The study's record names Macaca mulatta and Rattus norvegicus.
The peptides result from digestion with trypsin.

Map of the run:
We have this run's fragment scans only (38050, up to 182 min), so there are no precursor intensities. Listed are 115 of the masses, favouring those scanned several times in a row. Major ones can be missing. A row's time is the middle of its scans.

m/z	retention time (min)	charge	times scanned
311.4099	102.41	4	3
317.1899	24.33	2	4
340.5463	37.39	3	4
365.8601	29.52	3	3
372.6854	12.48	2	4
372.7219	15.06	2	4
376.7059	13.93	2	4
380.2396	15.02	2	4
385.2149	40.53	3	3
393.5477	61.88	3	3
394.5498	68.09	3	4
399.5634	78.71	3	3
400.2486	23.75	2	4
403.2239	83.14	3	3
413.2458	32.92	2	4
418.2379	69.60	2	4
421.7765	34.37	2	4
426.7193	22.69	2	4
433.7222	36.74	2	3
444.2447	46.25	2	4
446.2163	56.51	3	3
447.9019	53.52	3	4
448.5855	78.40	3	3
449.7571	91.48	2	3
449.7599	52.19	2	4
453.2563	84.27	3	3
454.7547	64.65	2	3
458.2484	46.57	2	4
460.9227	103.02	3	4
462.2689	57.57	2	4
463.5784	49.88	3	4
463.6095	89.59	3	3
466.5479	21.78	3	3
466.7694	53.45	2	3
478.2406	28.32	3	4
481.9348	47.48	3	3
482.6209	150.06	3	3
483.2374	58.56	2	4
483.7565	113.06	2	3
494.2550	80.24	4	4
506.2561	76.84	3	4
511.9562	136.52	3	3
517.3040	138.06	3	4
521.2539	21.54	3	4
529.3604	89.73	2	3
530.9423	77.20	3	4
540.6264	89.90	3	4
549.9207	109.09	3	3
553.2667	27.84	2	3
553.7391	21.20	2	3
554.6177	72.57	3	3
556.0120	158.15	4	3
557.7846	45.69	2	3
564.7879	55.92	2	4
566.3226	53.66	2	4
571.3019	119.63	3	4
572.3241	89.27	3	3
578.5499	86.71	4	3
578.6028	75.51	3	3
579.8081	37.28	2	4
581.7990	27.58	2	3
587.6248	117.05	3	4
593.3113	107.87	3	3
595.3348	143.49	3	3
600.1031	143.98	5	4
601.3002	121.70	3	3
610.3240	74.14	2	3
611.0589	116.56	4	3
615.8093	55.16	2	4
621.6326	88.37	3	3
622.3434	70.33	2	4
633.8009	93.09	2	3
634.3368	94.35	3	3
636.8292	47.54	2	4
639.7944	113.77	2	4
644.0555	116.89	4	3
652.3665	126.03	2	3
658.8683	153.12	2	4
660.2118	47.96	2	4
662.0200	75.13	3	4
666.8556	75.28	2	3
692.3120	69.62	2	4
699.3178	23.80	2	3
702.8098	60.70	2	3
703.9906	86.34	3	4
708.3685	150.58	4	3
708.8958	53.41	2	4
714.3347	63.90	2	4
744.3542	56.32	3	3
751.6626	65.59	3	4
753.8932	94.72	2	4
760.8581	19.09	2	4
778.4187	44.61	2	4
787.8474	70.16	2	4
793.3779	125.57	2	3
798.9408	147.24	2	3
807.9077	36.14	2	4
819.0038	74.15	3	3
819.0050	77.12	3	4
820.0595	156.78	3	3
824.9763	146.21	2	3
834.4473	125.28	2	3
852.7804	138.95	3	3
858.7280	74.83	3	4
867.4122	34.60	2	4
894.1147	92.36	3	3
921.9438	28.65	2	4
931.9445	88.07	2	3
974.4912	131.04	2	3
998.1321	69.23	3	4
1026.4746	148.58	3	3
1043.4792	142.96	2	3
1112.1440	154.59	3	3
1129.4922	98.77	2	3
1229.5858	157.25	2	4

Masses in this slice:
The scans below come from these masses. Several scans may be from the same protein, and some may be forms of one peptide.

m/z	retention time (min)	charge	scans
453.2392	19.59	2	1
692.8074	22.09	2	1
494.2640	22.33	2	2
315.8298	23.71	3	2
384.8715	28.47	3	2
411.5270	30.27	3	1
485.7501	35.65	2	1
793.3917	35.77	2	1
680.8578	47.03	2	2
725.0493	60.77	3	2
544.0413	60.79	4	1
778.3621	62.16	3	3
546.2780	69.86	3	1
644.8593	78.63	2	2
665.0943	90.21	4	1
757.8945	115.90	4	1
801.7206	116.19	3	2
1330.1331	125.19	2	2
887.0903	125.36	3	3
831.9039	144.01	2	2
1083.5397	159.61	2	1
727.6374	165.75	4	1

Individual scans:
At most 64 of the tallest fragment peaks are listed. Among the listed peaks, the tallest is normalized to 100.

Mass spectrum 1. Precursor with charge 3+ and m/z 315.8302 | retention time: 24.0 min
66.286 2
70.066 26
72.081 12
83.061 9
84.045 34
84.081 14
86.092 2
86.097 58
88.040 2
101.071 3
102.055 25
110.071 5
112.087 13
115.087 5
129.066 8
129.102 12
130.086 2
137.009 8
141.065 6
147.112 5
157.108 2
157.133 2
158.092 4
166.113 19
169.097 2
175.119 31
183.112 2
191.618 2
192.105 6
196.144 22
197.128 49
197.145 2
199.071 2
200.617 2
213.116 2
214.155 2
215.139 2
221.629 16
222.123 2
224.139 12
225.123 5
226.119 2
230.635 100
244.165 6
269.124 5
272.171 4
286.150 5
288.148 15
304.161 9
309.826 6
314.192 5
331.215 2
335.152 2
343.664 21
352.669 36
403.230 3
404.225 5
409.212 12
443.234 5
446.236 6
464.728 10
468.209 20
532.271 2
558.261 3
Likeliest peptide: QLEDERR
P(correct): 0.99
Alternatives: -
Assigned peaks: 230.635 y3++, 86.097 imm(L/I), 352.669 y5++, 84.045 imm(E-H2O), 175.119 y1+, 102.055 imm(E), 343.664 y5-H2O++, 468.209 b4-H2O+, 166.113 y2++, 221.629 y3-H2O++, 288.148 y4++, 112.087 imm(R-NH3), 224.139 b2-H2O+, 409.212 y6++, 309.826 p-H2O+++, 225.123 b2-NH3+, 286.150 int ER, 443.234 y3-NH3+, 314.192 y2-NH3+, 158.092 y1-NH3+, 558.261 y4-NH3+, 101.071 a1+, 88.040 imm(D), 222.123 y3-NH3++, 157.108 y1-H2O+, 214.155 a2+

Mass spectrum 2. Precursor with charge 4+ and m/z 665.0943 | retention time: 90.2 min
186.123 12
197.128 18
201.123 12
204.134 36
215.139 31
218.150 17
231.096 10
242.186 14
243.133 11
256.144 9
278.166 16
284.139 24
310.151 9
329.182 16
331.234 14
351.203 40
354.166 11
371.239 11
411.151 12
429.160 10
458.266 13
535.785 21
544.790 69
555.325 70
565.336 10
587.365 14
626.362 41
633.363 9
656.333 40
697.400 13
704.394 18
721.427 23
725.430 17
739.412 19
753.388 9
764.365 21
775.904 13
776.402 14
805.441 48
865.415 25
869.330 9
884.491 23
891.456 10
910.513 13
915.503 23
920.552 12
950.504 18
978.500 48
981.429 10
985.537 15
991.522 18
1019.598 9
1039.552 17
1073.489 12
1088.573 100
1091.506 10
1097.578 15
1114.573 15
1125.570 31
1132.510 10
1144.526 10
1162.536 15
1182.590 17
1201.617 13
Likeliest peptide: EIEVLEHGDSAPAAAKENAVAPSPVR
P(correct): 0.90
Alternatives: -
Assigned peaks: 555.325 y5+, 626.362 y6+, 215.139 a2+, 865.415 b17-H2O++, 739.412 y15++, 725.430 y7+, 1039.552 y10+, 329.182 int AKE, 278.166 y5++, 1162.536 b11-H2O+, 458.266 y4+, 910.513 y9+, 186.123 y3++, 243.133 b2+, 354.166 b3-H2O+, 371.239 y3+, 1091.506 b10-H2O+

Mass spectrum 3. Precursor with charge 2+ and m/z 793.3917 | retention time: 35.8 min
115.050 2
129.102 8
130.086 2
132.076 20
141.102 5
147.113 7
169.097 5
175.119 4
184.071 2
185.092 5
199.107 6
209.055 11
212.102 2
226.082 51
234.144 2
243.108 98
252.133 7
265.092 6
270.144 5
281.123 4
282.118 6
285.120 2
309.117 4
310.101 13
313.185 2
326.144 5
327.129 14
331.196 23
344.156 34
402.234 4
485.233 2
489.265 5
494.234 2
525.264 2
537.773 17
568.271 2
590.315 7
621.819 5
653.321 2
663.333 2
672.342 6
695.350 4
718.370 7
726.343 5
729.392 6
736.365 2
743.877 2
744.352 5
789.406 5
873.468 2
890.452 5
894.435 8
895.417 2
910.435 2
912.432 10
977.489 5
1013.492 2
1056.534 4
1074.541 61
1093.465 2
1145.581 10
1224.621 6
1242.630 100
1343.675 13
Likeliest peptide: NQTPAPSTAQTSAPSK
P(correct): 0.99
Alternatives: -
Assigned peaks: 1242.630 y13+, 243.108 b2+, 1074.541 y11+, 226.082 b2-NH3+, 344.156 b3+, 331.196 y3+, 537.773 y11++, 327.129 b3-NH3+, 1343.675 y14+, 1145.581 y12+, 129.102 y1-H2O+, 590.315 y6+, 718.370 y7+, 252.133 int TPA-H2O, 147.113 y1+, 199.107 int TP, 672.342 y14++, 1224.621 y13-H2O+, 326.144 b3-H2O+, 890.452 y9+, 141.102 int PA-CO, 789.406 y8+, 270.144 int TPA, 489.265 y5+, 169.097 int PA, 977.489 y10+, 621.819 y13++, 185.092 int PS, 402.234 y4+, 1056.534 y11-H2O+, 234.144 y2+, 736.365 y15++, 485.233 int PSTAQ, 663.333 y14-H2O++, 130.086 y1-NH3+, 525.264 int PAPSTA, 313.185 y3-H2O+, 494.234 b5-H2O+

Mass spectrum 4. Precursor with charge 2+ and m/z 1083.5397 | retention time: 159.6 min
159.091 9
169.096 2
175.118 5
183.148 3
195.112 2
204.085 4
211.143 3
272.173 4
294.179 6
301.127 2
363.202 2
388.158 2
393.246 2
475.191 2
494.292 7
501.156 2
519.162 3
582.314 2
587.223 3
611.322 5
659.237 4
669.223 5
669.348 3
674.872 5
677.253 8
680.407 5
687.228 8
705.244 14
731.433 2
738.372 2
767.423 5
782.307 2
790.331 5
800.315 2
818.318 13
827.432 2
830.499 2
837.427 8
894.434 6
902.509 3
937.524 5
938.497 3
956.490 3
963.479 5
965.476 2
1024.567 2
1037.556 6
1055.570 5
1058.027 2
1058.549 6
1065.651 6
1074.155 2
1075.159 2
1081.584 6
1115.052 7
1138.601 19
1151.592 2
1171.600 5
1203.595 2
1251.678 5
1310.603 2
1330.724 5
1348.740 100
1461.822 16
Likeliest peptide: DDSSGGWLPLGGSGLSSVTVFK
P(correct): 0.99
Alternatives: -
Assigned peaks: 1348.740 y14+, 1138.601 y12+, 1461.822 y15+, 705.244 b7+, 818.318 b8+, 159.091 imm(W), 687.228 b7-H2O+, 494.292 y4+, 294.179 y2+, 1081.584 y11+, 790.331 a8+, 1330.724 y14-H2O+, 674.872 y14++, 1251.678 y13+, 937.524 y9+, 767.423 y7+, 183.148 int LP-CO, 519.162 b6+, 211.143 int LP, 301.127 int GGW, 800.315 b8-H2O+, 501.156 b6-H2O+, 1024.567 y10+, 388.158 int SGGW, 393.246 y3+

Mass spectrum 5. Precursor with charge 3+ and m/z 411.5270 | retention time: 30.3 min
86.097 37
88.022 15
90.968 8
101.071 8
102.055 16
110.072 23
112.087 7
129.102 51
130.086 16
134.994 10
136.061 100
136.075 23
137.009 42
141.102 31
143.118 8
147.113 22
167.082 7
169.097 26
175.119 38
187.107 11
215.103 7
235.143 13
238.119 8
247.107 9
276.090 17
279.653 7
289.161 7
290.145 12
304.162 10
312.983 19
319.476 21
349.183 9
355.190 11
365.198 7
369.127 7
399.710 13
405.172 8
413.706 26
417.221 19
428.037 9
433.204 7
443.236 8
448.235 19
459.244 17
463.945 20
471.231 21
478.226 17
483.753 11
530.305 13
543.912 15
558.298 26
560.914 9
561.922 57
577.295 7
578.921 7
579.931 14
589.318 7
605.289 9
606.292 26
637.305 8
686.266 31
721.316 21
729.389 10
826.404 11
Likeliest peptide: APAPS[Phospho]PAKEER
P(correct): 0.99
Alternatives: -
Assigned peaks: 175.119 y1+, 141.102 a2+, 169.097 b2+, 448.235 y8-H3PO4++, 102.055 imm(E), 399.710 y7-H3PO4++, 483.753 y9-H3PO4++, 304.162 y2+, 729.389 y6+, 365.198 y6++, 433.204 y3+, 112.087 imm(R-NH3)

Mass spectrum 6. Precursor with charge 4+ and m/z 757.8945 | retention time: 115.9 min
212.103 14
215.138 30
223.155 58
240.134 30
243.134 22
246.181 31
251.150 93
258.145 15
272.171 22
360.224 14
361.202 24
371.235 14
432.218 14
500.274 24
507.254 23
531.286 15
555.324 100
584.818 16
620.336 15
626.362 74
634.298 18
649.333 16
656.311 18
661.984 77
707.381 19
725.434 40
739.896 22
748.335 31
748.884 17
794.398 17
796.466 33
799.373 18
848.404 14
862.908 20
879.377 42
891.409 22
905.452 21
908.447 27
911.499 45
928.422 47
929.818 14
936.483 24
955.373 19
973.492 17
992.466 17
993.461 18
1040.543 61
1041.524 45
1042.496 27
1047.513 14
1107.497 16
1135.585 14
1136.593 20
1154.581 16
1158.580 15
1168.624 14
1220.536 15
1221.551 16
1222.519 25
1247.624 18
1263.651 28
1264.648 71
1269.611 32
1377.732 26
Compared with scan 2, this peptide measures about 371.20 Da heavier. Recurring here: that scan's y5+, y6+ and y7+.
Likeliest peptide: LEKEIEVLEHGDSAPAAAKEN[Deamidated]AVAPSPVR
P(correct): 0.90
Alternatives: -
Assigned peaks: 555.324 y5+, 626.362 y6+, 1040.543 y10+, 911.499 y9+, 725.434 y7+, 796.466 y8+, 215.138 a2+, 240.134 int APA, 500.274 b4+, 243.134 b2+, 739.896 y15++, 973.492 y20++, 649.333 y20+++, 584.818 y11++, 620.336 y12++, 1135.585 y23-NH3++, 371.235 b3+, 1168.624 y11+

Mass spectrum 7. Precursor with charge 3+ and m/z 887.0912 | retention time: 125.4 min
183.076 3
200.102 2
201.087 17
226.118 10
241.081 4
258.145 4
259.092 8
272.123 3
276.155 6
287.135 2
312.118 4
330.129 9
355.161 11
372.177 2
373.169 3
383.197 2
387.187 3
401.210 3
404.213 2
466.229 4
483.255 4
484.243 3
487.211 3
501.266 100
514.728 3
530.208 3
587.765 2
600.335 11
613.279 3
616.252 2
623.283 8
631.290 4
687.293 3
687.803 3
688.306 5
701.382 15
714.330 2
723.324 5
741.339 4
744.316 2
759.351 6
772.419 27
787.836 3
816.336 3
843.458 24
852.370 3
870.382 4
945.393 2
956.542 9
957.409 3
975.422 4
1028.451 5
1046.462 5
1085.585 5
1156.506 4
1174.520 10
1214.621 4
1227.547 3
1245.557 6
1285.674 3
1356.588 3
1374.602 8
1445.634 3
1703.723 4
Likeliest peptide: IGTETEGAESAQAEAEELAATVPQEK
P(correct): 0.99
Alternatives: -
Assigned peaks: 501.266 y4+, 772.419 y7+, 843.458 y8+, 201.087 int AE, 701.382 y6+, 355.161 int PQE, 600.335 y5+, 1174.520 b12+, 226.118 int PQ, 330.129 int EAE, 956.542 y9+, 1374.602 b14+, 259.092 int EE, 759.351 b8+, 1245.557 b13+, 276.155 y2+, 1046.462 b11+, 1028.451 b11-H2O+, 1085.585 y10+, 741.339 b8-H2O+, 1156.506 b12-H2O+, 631.290 b6+, 241.081 int EE-H2O, 483.255 y4-H2O+, 870.382 b9-H2O+, 312.118 int EAE-H2O, 1214.621 y11+, 258.145 y2-H2O+, 975.422 b10+, 1703.723 b17+, 484.243 b5-H2O+, 1445.634 b15+, 957.409 b10-H2O+, 1227.547 b13-H2O+, 272.123 int AEA, 613.279 b6-H2O+, 387.187 y3-NH3+, 183.076 int AE-H2O, 1356.588 b14-H2O+, 372.177 int EEL, 200.102 int AQ, 404.213 y3+, 287.135 int SAQ

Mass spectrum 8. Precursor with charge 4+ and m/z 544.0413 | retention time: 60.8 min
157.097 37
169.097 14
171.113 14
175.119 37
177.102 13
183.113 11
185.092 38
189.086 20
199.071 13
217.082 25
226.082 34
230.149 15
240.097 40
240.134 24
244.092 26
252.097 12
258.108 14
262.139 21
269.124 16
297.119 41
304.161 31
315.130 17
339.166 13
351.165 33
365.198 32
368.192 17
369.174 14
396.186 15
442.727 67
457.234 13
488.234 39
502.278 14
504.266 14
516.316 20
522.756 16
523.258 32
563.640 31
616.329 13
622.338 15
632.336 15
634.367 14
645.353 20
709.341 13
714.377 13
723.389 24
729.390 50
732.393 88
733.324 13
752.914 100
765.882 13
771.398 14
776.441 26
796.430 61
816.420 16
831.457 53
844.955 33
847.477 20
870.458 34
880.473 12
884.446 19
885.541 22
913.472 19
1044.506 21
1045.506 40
Against scan 5, this peptide measures about 940.58 Da heavier. Recurring here: that scan's y1+, y2+, y6+ and y6++.
Likeliest peptide: ENAVAPSPVRAPAPSPAKEER
P(correct): 0.99
Alternatives: -
Assigned peaks: 752.914 y14++, 796.430 y15++, 729.390 y6+, 297.119 b3-H2O+, 175.119 y1+, 226.082 b2-H2O+, 844.955 y16++, 365.198 y6++, 563.640 y16+++, 304.161 y2+, 244.092 b2+, 240.134 int APA, 913.472 y8+, 315.130 b3+, 816.420 y7+, 396.186 b4-H2O+, 632.336 y5+, 502.278 y14+++, 880.473 y17++

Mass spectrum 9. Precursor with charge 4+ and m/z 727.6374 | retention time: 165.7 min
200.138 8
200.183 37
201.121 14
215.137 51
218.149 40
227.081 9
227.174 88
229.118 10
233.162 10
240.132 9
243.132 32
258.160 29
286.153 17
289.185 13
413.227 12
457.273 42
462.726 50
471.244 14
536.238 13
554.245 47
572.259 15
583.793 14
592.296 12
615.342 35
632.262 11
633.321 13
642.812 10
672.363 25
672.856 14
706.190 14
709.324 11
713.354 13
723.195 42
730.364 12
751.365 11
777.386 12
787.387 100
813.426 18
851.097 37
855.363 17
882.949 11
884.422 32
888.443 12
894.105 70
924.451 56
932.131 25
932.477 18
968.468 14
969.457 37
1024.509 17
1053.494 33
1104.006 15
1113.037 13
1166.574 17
Likeliest peptide: LLEDSVSRLEKEIEVLEHGDSAPAAAK picked at isotope +1
P(correct): 0.99
Alternatives: -
Assigned peaks: 787.387 y9+, 227.174 b2+, 894.105 y25+++, 924.451 y10+, 215.137 int LE-CO, 462.726 y10++, 457.273 y5+, 218.149 y2+, 851.097 y24+++, 615.342 y7+, 1053.494 y11+, 243.132 int LE, 1166.574 y12+, 201.121 y2-NH3+, 471.244 b4+, 583.793 y12++, 633.321 y13++, 289.185 y3+, 730.364 y8+, 882.949 y17++, 229.118 int EV, 240.132 int APA, 200.138 y2-H2O+

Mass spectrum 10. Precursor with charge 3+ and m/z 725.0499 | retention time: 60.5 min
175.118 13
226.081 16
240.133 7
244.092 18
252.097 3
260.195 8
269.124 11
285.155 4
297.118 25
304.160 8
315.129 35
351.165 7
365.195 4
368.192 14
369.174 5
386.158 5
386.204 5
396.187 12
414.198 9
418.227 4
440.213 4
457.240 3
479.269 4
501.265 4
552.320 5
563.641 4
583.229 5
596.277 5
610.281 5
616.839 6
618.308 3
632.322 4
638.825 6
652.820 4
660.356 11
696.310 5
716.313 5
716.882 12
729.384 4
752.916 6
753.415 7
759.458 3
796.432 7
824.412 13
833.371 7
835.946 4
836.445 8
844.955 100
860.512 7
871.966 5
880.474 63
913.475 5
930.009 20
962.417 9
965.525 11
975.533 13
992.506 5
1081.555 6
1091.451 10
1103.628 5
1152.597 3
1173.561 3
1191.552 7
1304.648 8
The same neutral mass as scan 8, at another charge and at about the same time. Recurring here: scan 8's y2+, y6+, y6++, y8+, y14++, y15++, y16++ and y17++.
Likeliest peptide: ENAVAPSPVRAPAPSPAKEER
P(correct): 0.99
Alternatives: -
Assigned peaks: 844.955 y16++, 880.474 y17++, 315.129 b3+, 297.118 b3-H2O+, 930.009 y18++, 244.092 b2+, 226.081 b2-H2O+, 175.118 y1+, 396.187 b4-H2O+, 965.525 y19++, 414.198 b4+, 836.445 y16-NH3++, 304.160 y2+, 240.133 int APA, 796.432 y15++, 753.415 y14++ iso1, 752.916 y14++, 1081.555 y10+, 913.475 y8+, 386.204 a4+, 871.966 y17-NH3++, 285.155 int NAV, 729.384 y6+, 365.195 y6++, 835.946 y16-H2O++, 1152.597 y11+, 457.240 y8++

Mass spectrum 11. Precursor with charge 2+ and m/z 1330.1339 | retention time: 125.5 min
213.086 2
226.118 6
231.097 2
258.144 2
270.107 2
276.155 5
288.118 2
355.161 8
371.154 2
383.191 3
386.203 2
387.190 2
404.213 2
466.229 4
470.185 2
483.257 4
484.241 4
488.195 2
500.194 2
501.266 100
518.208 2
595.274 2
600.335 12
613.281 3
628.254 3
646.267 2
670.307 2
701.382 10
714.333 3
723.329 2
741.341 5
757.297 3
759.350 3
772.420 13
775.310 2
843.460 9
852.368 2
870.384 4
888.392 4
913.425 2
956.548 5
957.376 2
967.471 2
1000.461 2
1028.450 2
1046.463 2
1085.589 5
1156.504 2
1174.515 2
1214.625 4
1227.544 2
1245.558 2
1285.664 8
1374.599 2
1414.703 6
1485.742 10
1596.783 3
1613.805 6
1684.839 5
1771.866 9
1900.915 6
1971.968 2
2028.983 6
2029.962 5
Same neutral mass as scan 7, in a different charge state and at about the same time. Shared peaks include that scan's y4+, y5+, y6+, y7+, y8+, y9+, y10+ and y11+.
Likeliest peptide: IGTETEGAESAQAEAEELAATVPQEK
P(correct): 0.99
Alternatives: -
Assigned peaks: 501.266 y4+, 772.420 y7+, 600.335 y5+, 701.382 y6+, 1485.742 y14+, 843.460 y8+, 1771.866 y17+, 355.161 int PQE, 1285.664 y12+, 226.118 int PQ, 2028.983 y20+, 1414.703 y13+, 1613.805 y15+, 1900.915 y18+, 1684.839 y16+, 1085.589 y10+, 741.341 b8-H2O+, 956.548 y9+, 276.155 y2+, 1214.625 y11+, 870.384 b9-H2O+, 483.257 y4-H2O+, 484.241 b5-H2O+, 888.392 b9+, 613.281 b6-H2O+, 1596.783 y15-NH3+, 383.191 b4-H2O+, 759.350 b8+, 258.144 y2-H2O+, 1245.558 b13+, 1174.515 b12+, 1028.450 b11-H2O+, 1227.544 b13-H2O+, 404.213 y3+, 288.118 int GTE, 1046.463 b11+, 1156.504 b12-H2O+, 670.307 b7-H2O+, 1374.599 b14+, 270.107 int GTE-H2O, 386.203 y3-H2O+, 387.190 y3-NH3+, 231.097 int TE, 213.086 int TE-H2O

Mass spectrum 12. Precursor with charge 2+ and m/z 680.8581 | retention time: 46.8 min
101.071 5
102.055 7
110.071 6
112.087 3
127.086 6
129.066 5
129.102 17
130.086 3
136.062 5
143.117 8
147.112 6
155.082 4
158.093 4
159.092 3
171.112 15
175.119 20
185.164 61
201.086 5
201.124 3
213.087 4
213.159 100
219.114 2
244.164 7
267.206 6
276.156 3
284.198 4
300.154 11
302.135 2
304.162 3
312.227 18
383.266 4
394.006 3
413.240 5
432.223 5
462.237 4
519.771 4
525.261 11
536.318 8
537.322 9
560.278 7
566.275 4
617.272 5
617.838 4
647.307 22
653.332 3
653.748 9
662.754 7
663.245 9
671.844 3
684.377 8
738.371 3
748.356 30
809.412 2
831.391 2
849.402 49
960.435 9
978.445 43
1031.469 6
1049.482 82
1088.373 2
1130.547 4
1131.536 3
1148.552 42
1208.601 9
Likeliest peptide: VLVAETTSQQER
P(correct): 0.99
Alternatives: -
Assigned peaks: 213.159 b2+, 1049.482 y9+, 185.164 a2+, 849.402 y7+, 978.445 y8+, 1148.552 y10+, 748.356 y6+, 647.307 y5+, 175.119 y1+, 312.227 b3+, 171.112 int VA, 300.154 int VAE, 960.435 y8-H2O+, 143.117 int VA-CO, 102.055 imm(E), 560.278 y4+, 1031.469 y9-H2O+, 432.223 y3+, 201.086 int AE, 413.240 int LVAE, 101.071 imm(Q), 284.198 int LVA, 383.266 b4+, 1130.547 y10-H2O+, 158.093 y1-NH3+, 304.162 y2+, 671.844 p-H2O++, 112.087 imm(R-NH3), 831.391 y7-H2O+, 302.135 int AET

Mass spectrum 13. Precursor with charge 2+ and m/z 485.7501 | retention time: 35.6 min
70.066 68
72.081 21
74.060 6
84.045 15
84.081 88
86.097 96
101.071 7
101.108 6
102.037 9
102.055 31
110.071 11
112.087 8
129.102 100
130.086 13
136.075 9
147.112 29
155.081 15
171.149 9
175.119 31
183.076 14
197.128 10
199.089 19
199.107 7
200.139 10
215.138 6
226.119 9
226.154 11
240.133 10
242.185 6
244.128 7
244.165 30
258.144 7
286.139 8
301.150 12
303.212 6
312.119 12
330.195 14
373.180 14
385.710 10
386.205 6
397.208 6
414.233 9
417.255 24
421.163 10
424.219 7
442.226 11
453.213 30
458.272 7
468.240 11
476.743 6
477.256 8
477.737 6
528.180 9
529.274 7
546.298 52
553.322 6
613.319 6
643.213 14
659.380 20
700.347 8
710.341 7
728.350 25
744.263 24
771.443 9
Likeliest peptide: [Gln->pyro-Glu]-QAEIENKR
P(correct): 0.99
Alternatives: -
Assigned peaks: 86.097 imm(L/I), 84.081 imm(K-NH3), 546.298 y4+, 102.055 imm(E), 175.119 y1+, 417.255 y3+, 659.380 y5+, 84.045 a1+, 155.081 a2+, 330.195 y5++, 183.076 b2+, 312.119 b3+, 385.710 y6-H2O++, 112.087 imm(R-NH3), 101.071 imm(Q), 529.274 y4-NH3+, 303.212 y2+, 101.108 imm(K), 476.743 p-H2O++, 386.205 y6-NH3++

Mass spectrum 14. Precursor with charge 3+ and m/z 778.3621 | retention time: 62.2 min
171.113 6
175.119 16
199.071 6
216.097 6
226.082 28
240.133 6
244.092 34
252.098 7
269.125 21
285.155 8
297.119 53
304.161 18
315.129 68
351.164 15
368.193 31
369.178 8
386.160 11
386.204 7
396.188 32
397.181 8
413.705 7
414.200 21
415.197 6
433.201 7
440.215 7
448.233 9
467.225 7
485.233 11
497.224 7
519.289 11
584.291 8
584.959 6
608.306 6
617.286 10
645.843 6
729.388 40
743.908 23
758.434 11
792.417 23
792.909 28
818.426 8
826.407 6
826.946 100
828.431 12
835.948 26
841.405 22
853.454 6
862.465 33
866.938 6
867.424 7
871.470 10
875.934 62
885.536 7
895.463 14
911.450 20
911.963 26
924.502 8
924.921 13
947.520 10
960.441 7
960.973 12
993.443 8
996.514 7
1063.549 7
Against scan 8, the neutral mass is about 159.93 Da heavier. Shared peaks include that scan's b2+, b3+, y1+, y2+ and y6+. Moved by the same mass, divided by the ion's charge: scan 8's y16++ to 924.921, y17++ to 960.441.
Likeliest peptide: ENAVAPS[Phospho]PVRAPAPS[Phospho]PAKEER
P(correct): 0.99
Alternatives: -
Assigned peaks: 315.129 b3+, 875.934 y16-H3PO4++, 297.119 b3-H2O+, 729.388 y6+, 244.092 b2+, 396.188 b4-H2O+, 226.082 b2-H2O+, 743.908 y14-H3PO4++, 414.200 b4+, 911.450 y17-H3PO4++, 304.161 y2+, 175.119 y1+, 895.463 y8-H3PO4+, 924.921 y16++, 485.233 b5+, 448.233 y8-H3PO4++, 993.443 y8+, 285.155 int NAV, 1063.549 y10-H3PO4+, 386.204 a4+, 996.514 y19-H3PO4++, 467.225 b5-H2O+, 497.224 y8++, 433.201 y3+, 960.441 y17++, 171.113 int AV, 415.197 y3-H2O+, 216.097 a2+, 240.133 int APA, 645.843 y12-H3PO4++

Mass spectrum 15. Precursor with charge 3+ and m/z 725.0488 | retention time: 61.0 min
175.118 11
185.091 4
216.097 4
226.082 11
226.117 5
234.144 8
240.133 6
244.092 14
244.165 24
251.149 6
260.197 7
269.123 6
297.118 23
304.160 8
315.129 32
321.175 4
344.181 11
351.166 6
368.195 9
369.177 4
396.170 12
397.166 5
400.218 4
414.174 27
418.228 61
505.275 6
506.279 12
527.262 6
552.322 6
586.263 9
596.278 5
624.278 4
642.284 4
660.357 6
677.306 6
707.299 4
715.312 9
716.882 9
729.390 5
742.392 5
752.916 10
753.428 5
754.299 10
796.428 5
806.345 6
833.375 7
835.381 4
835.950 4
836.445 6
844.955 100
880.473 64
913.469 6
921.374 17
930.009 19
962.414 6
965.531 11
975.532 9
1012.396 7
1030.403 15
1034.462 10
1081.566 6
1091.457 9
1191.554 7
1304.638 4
Same precursor as scan 10. The peaks in common include scan 10's y8+, y10+, y14++, y15++, y16++, y17++, y18++ and y19++.
Likeliest peptide: ENAVAPSPVRAPAPSPAKEER
P(correct): 0.99
Alternatives: -
Assigned peaks: 844.955 y16++, 880.473 y17++, 315.129 b3+, 297.118 b3-H2O+, 930.009 y18++, 244.092 b2+, 175.118 y1+, 226.082 b2-H2O+, 965.531 y19++, 752.916 y14++, 304.160 y2+, 913.469 y8+, 836.445 y16-NH3++, 240.133 int APA, 1081.566 y10+, 796.428 y15++, 729.390 y6+, 397.166 b4-NH3+, 835.950 y16-H2O++, 185.091 int PS, 216.097 a2+

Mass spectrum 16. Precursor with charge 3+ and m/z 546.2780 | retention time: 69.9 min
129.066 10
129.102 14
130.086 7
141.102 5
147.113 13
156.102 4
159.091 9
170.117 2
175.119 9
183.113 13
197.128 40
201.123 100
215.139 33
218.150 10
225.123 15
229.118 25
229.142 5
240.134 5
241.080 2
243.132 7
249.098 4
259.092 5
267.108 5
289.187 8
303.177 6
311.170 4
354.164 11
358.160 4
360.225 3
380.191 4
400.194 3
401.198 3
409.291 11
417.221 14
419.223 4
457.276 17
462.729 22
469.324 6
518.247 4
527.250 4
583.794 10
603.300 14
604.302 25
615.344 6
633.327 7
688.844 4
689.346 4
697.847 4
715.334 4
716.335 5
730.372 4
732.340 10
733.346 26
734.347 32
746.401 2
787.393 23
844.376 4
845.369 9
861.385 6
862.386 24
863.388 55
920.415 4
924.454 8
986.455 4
Likeliest peptide: EIEVLEHGDSAPAAAK
P(correct): 0.99
Alternatives: -
Assigned peaks: 201.123 y2-NH3+, 215.139 a2+, 787.393 y9+, 462.729 y10++, 457.276 y5+, 225.123 b2-H2O+, 129.102 y1-H2O+, 147.113 y1+, 354.164 b3-H2O+, 218.150 y2+, 583.794 y12++, 924.454 y10+, 289.187 y3+, 633.327 y13++, 243.132 b2+, 130.086 y1-NH3+, 615.344 y7+, 267.108 int EH, 240.134 int APA, 229.142 y5++, 689.346 y14-H2O++ iso1, 249.098 int EH-H2O, 697.847 y14++, 380.191 int LEH, 688.844 y14-H2O++, 527.250 y11++, 730.372 y8+, 311.170 int APAA, 518.247 y11-H2O++, 360.225 y4+
Likely also present: DLEEWNQR, 2+, precursor 545.25. Ions: 175.119 y1+, 229.118 b2+, 303.177 y2+, 358.160 b3+, 417.221 y3+, 603.300 y4+, 732.340 y5+, 861.385 y6+

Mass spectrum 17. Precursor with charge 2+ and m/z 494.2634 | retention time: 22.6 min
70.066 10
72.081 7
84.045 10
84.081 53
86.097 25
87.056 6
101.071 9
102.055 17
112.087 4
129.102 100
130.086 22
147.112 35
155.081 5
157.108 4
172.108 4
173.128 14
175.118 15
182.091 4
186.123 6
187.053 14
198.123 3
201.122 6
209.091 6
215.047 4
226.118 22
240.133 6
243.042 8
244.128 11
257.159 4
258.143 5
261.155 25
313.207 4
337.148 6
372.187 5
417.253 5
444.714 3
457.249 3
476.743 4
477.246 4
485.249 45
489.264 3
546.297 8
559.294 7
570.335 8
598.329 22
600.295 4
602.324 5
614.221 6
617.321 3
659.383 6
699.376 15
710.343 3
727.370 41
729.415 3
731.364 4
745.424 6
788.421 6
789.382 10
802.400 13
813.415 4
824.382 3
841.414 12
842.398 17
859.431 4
Likeliest peptide: RQAEIENK
P(correct): 0.99
Alternatives: -
Assigned peaks: 129.102 y1-H2O+, 84.081 imm(K-NH3), 485.249 b4+, 727.370 b6+, 147.112 y1+, 86.097 imm(L/I), 261.155 y2+, 130.086 y1-NH3+, 598.329 b5+, 102.055 imm(E), 699.376 a6+, 841.414 b7+, 244.128 y2-NH3+, 84.045 imm(E-H2O), 101.071 imm(Q), 570.335 a5+, 87.056 imm(N), 372.187 y3-H2O+, 813.415 y7-H2O+, 112.087 imm(R-NH3), 824.382 b7-NH3+, 457.249 a4+, 710.343 b6-NH3+
Likely also present: GKAEEQAVR, 2+, precursor 494.26. Ions: 175.118 y1+, 186.123 b2+, 257.159 b3+, 602.324 y5+, 731.364 y6+, 802.400 y7+

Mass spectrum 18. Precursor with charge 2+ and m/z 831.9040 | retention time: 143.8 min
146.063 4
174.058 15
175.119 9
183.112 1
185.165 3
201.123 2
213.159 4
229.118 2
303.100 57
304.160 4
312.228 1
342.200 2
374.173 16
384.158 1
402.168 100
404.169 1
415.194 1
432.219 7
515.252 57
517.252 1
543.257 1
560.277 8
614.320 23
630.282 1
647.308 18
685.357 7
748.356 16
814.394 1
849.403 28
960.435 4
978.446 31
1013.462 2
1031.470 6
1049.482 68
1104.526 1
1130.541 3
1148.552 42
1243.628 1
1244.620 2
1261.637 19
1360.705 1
Against scan 12, the neutral mass is about 302.09 Da heavier. Shared peaks include that scan's y3+, y4+, y5+, y6+, y7+, y8+, y9+ and y10+. Shifted by that mass: scan 12's b2+ to 515.252 (b4+ here), b3+ to 614.320 (b5+ here), b4+ to 685.357 (b6+ here).
Likeliest peptide: [Acetyl]-MEVLVAETTSQQER
P(correct): 0.99
Alternatives: -
Assigned peaks: 402.168 b3+, 1049.482 y9+, 515.252 b4+, 303.100 b2+, 1148.552 y10+, 978.446 y8+, 849.403 y7+, 614.320 b5+, 1261.637 y11+, 647.308 y5+, 748.356 y6+, 374.173 a3+, 174.058 b1+, 175.119 y1+, 560.277 y4+, 685.357 b6+, 432.219 y3+, 1031.470 y9-H2O+, 213.159 int VL, 304.160 y2+, 146.063 a1+, 960.435 y8-H2O+, 1130.541 y10-H2O+, 185.165 int VL-CO, 229.118 int EV, 342.200 int EVL, 201.123 int EV-CO, 1360.705 y12+, 814.394 b7+, 415.194 y3-NH3+, 312.228 int VLV, 1243.628 y11-H2O+, 630.282 y5-NH3+, 384.158 b3-H2O+

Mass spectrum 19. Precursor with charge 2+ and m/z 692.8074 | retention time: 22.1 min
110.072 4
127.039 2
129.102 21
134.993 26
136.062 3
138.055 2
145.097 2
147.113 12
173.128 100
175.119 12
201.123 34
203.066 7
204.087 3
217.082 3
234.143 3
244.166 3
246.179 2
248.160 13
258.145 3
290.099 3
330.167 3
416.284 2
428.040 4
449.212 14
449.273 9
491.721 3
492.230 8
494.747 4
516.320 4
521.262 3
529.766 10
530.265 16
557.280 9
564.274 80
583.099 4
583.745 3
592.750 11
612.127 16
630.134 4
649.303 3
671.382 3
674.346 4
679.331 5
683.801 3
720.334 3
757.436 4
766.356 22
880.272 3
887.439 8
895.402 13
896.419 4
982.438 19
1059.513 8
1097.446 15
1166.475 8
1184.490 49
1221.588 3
Likeliest peptide: SLSDSESDDSKSK
P(correct): 0.99
Alternatives: -
Assigned peaks: 173.128 a2+, 1184.490 y11+, 201.123 b2+, 766.356 y7+, 129.102 y1-H2O+, 982.438 y9+, 1097.446 y10+, 895.402 y8+, 147.113 y1+, 592.750 y11++, 449.273 y4+, 1166.475 y11-H2O+, 203.066 int SD, 679.331 y6+, 491.721 y9++, 217.082 int SE, 234.143 y2+, 583.745 y11-H2O++, 290.099 int SDS, 649.303 y12++, 683.801 p-H2O++

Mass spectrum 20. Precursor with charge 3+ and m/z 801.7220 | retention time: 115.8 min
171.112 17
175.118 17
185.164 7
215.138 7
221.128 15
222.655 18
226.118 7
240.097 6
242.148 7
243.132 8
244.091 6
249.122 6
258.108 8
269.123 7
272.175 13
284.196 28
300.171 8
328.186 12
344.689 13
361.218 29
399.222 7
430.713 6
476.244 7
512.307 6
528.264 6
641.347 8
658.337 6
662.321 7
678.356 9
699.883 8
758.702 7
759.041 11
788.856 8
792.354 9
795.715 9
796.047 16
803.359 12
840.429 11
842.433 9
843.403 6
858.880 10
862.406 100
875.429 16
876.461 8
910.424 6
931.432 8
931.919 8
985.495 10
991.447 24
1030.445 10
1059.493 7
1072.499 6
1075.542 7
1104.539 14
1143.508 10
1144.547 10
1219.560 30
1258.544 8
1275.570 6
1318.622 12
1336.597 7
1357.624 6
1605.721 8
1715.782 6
Likeliest peptide: ERWLLEGTPSSASEGDEDLRR
P(correct): 0.90
Alternatives: -
Assigned peaks: 222.655 y3++, 175.118 y1+, 796.047 p-NH3+++, 344.689 y5++, 759.041 y20+++ iso1, 795.715 p-H2O+++, 788.856 y15++, 758.702 y20+++, 269.123 b2-NH3+, 430.713 y7++, 1715.782 b16+
Likely also present: AVLVDLEPGTMDSVR, 2+, precursor 801.42. Ions: 171.112 b2+, 284.196 b3+, 361.218 y3+, 476.244 y4+, 862.406 y8+, 991.447 y9+, 1219.560 y11+, 1318.622 y12+

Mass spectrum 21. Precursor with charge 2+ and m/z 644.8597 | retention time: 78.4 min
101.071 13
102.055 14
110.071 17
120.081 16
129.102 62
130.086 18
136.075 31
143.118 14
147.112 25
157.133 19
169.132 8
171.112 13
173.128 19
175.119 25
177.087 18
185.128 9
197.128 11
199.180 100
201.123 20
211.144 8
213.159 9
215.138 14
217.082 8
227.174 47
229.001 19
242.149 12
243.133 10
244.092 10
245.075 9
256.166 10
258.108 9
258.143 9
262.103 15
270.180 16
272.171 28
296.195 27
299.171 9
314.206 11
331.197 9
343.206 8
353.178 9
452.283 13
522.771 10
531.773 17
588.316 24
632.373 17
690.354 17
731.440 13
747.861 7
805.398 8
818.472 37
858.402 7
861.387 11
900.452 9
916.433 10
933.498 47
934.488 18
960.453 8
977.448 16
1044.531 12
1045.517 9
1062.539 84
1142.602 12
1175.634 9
Likeliest peptide: LLEDSVSRLEK
P(correct): 0.99
Alternatives: -
Assigned peaks: 199.180 a2+, 1062.539 y9+, 129.102 y1-H2O+, 227.174 b2+, 933.498 y8+, 818.472 y7+, 147.112 y1+, 588.316 y10++, 130.086 y1-NH3+, 632.373 y5+, 531.773 y9++, 102.055 imm(E), 215.138 int LE-CO, 731.440 y6+, 1044.531 y9-H2O+, 1142.602 b10+, 522.771 y9-H2O++, 243.133 int LE, 258.143 y2-H2O+, 1045.517 y9-NH3+, 1175.634 y10+, 245.075 int ED, 343.206 int VSR, 217.082 int ED-CO

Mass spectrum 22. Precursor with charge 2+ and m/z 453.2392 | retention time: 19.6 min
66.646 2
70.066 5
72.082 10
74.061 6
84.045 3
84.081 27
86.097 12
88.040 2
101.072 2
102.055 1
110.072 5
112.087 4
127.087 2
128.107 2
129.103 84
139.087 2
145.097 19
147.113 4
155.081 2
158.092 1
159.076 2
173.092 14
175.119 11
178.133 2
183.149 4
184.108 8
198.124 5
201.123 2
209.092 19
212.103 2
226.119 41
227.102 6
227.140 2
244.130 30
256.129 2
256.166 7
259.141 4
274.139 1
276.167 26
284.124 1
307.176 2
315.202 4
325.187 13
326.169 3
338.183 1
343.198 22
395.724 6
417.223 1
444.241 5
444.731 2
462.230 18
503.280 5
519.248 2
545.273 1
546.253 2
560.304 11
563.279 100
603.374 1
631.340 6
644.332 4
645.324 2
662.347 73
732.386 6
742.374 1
Likeliest peptide: DKVTGETR
P(correct): 0.99
Alternatives: -
Assigned peaks: 563.279 y5+, 662.347 y6+, 226.119 b2-H2O+, 244.130 b2+, 84.081 imm(K-NH3), 276.167 y2+, 343.198 b3+, 462.230 y4+, 325.187 b3-H2O+, 175.119 y1+, 72.082 imm(V), 74.061 imm(T), 395.724 y7++, 227.102 b2-NH3+, 444.241 b4+, 259.141 y2-NH3+, 644.332 y6-H2O+, 315.202 a3+, 112.087 imm(R-NH3), 84.045 imm(E-H2O), 326.169 b3-NH3+, 88.040 a1+, 159.076 int TG, 546.253 y5-NH3+, 201.123 int VT, 645.324 y6-NH3+, 158.092 y1-NH3+, 102.055 imm(E), 545.273 y5-H2O+

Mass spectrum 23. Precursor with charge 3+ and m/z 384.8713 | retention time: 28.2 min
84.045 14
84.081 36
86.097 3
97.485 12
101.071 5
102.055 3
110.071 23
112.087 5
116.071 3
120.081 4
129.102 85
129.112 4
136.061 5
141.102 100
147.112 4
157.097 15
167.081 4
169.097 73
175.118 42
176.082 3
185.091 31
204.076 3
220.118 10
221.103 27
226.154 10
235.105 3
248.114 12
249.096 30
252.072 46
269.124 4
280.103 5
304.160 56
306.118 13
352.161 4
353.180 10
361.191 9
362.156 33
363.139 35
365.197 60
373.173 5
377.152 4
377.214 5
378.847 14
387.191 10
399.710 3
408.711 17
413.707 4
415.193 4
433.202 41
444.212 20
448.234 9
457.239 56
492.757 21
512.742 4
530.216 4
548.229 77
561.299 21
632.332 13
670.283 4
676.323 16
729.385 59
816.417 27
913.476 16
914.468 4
Against scan 5, this peptide measures about 79.97 Da lighter. Shared peaks include that scan's b2+, y1+, y2+, y3+, y6+ and y6++.
Likeliest peptide: APAPSPAKEER
P(correct): 0.99
Alternatives: -
Assigned peaks: 141.102 a2+, 169.097 b2+, 365.197 y6++, 729.385 y6+, 304.160 y2+, 457.239 y8++, 175.118 y1+, 433.202 y3+, 84.081 imm(K-NH3), 185.091 int PS, 816.417 y7+, 492.757 y9++, 561.299 y4+, 408.711 y7++, 913.476 y8+, 157.097 int PS-CO, 84.045 imm(E-H2O), 632.332 y5+, 353.180 int PAPS, 361.191 y10+++, 448.234 y8-H2O++, 112.087 imm(R-NH3), 129.112 imm(R), 415.193 y3-H2O+, 167.081 int PS-H2O, 102.055 imm(E), 399.710 y7-H2O++

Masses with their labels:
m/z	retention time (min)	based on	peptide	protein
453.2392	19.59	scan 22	DKVTGETR	PALM
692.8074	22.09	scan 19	SLSDSESDDSKSK	CBX3
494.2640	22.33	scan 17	RQAEIENK	PALM
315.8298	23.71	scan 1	QLEDERR	PALM
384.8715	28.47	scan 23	APAPSPAKEER	PALM
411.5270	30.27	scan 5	APAPS[Phospho]PAKEER	PALM
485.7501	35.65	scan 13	[Gln->pyro-Glu]-QAEIENKR	PALM
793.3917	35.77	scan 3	NQTPAPSTAQTSAPSK	DIP2B
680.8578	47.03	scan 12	VLVAETTSQQER	PALM
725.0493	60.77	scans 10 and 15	ENAVAPSPVRAPAPSPAKEER	PALM
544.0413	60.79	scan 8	ENAVAPSPVRAPAPSPAKEER	PALM
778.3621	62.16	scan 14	ENAVAPS[Phospho]PVRAPAPS[Phospho]PAKEER	PALM
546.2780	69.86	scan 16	EIEVLEHGDSAPAAAK	PALM
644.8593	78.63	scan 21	LLEDSVSRLEK	PALM
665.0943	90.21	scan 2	EIEVLEHGDSAPAAAKENAVAPSPVR	PALM
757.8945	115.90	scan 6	LEKEIEVLEHGDSAPAAAKEN[Deamidated]AVAPSPVR	PALM
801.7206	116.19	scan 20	ERWLLEGTPSSASEGDEDLRR	PALM
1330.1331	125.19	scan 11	IGTETEGAESAQAEAEELAATVPQEK	AMPH
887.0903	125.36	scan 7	IGTETEGAESAQAEAEELAATVPQEK	AMPH
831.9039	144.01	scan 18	[Acetyl]-MEVLVAETTSQQER	PALM
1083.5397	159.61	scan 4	DDSSGGWLPLGGSGLSSVTVFK	Sprouty-related, EVH1 domain-containing protein 1 (A0A8J8YB98)
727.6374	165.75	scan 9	LLEDSVSRLEKEIEVLEHGDSAPAAAK picked at isotope +1	PALM

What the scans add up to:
- Scans 1, 2, 5, 6, 8, 9, 10, 12, 13, 14, 15, 16, 17, 18, 20, 21, 22 and 23: 14 peptides of Paralemmin-1 (PALM, A0A1D5QN16). These scans cover residues 1-14, 24-32, 34-40, 52-72, 83-130 and 179-186 of its 387 residues.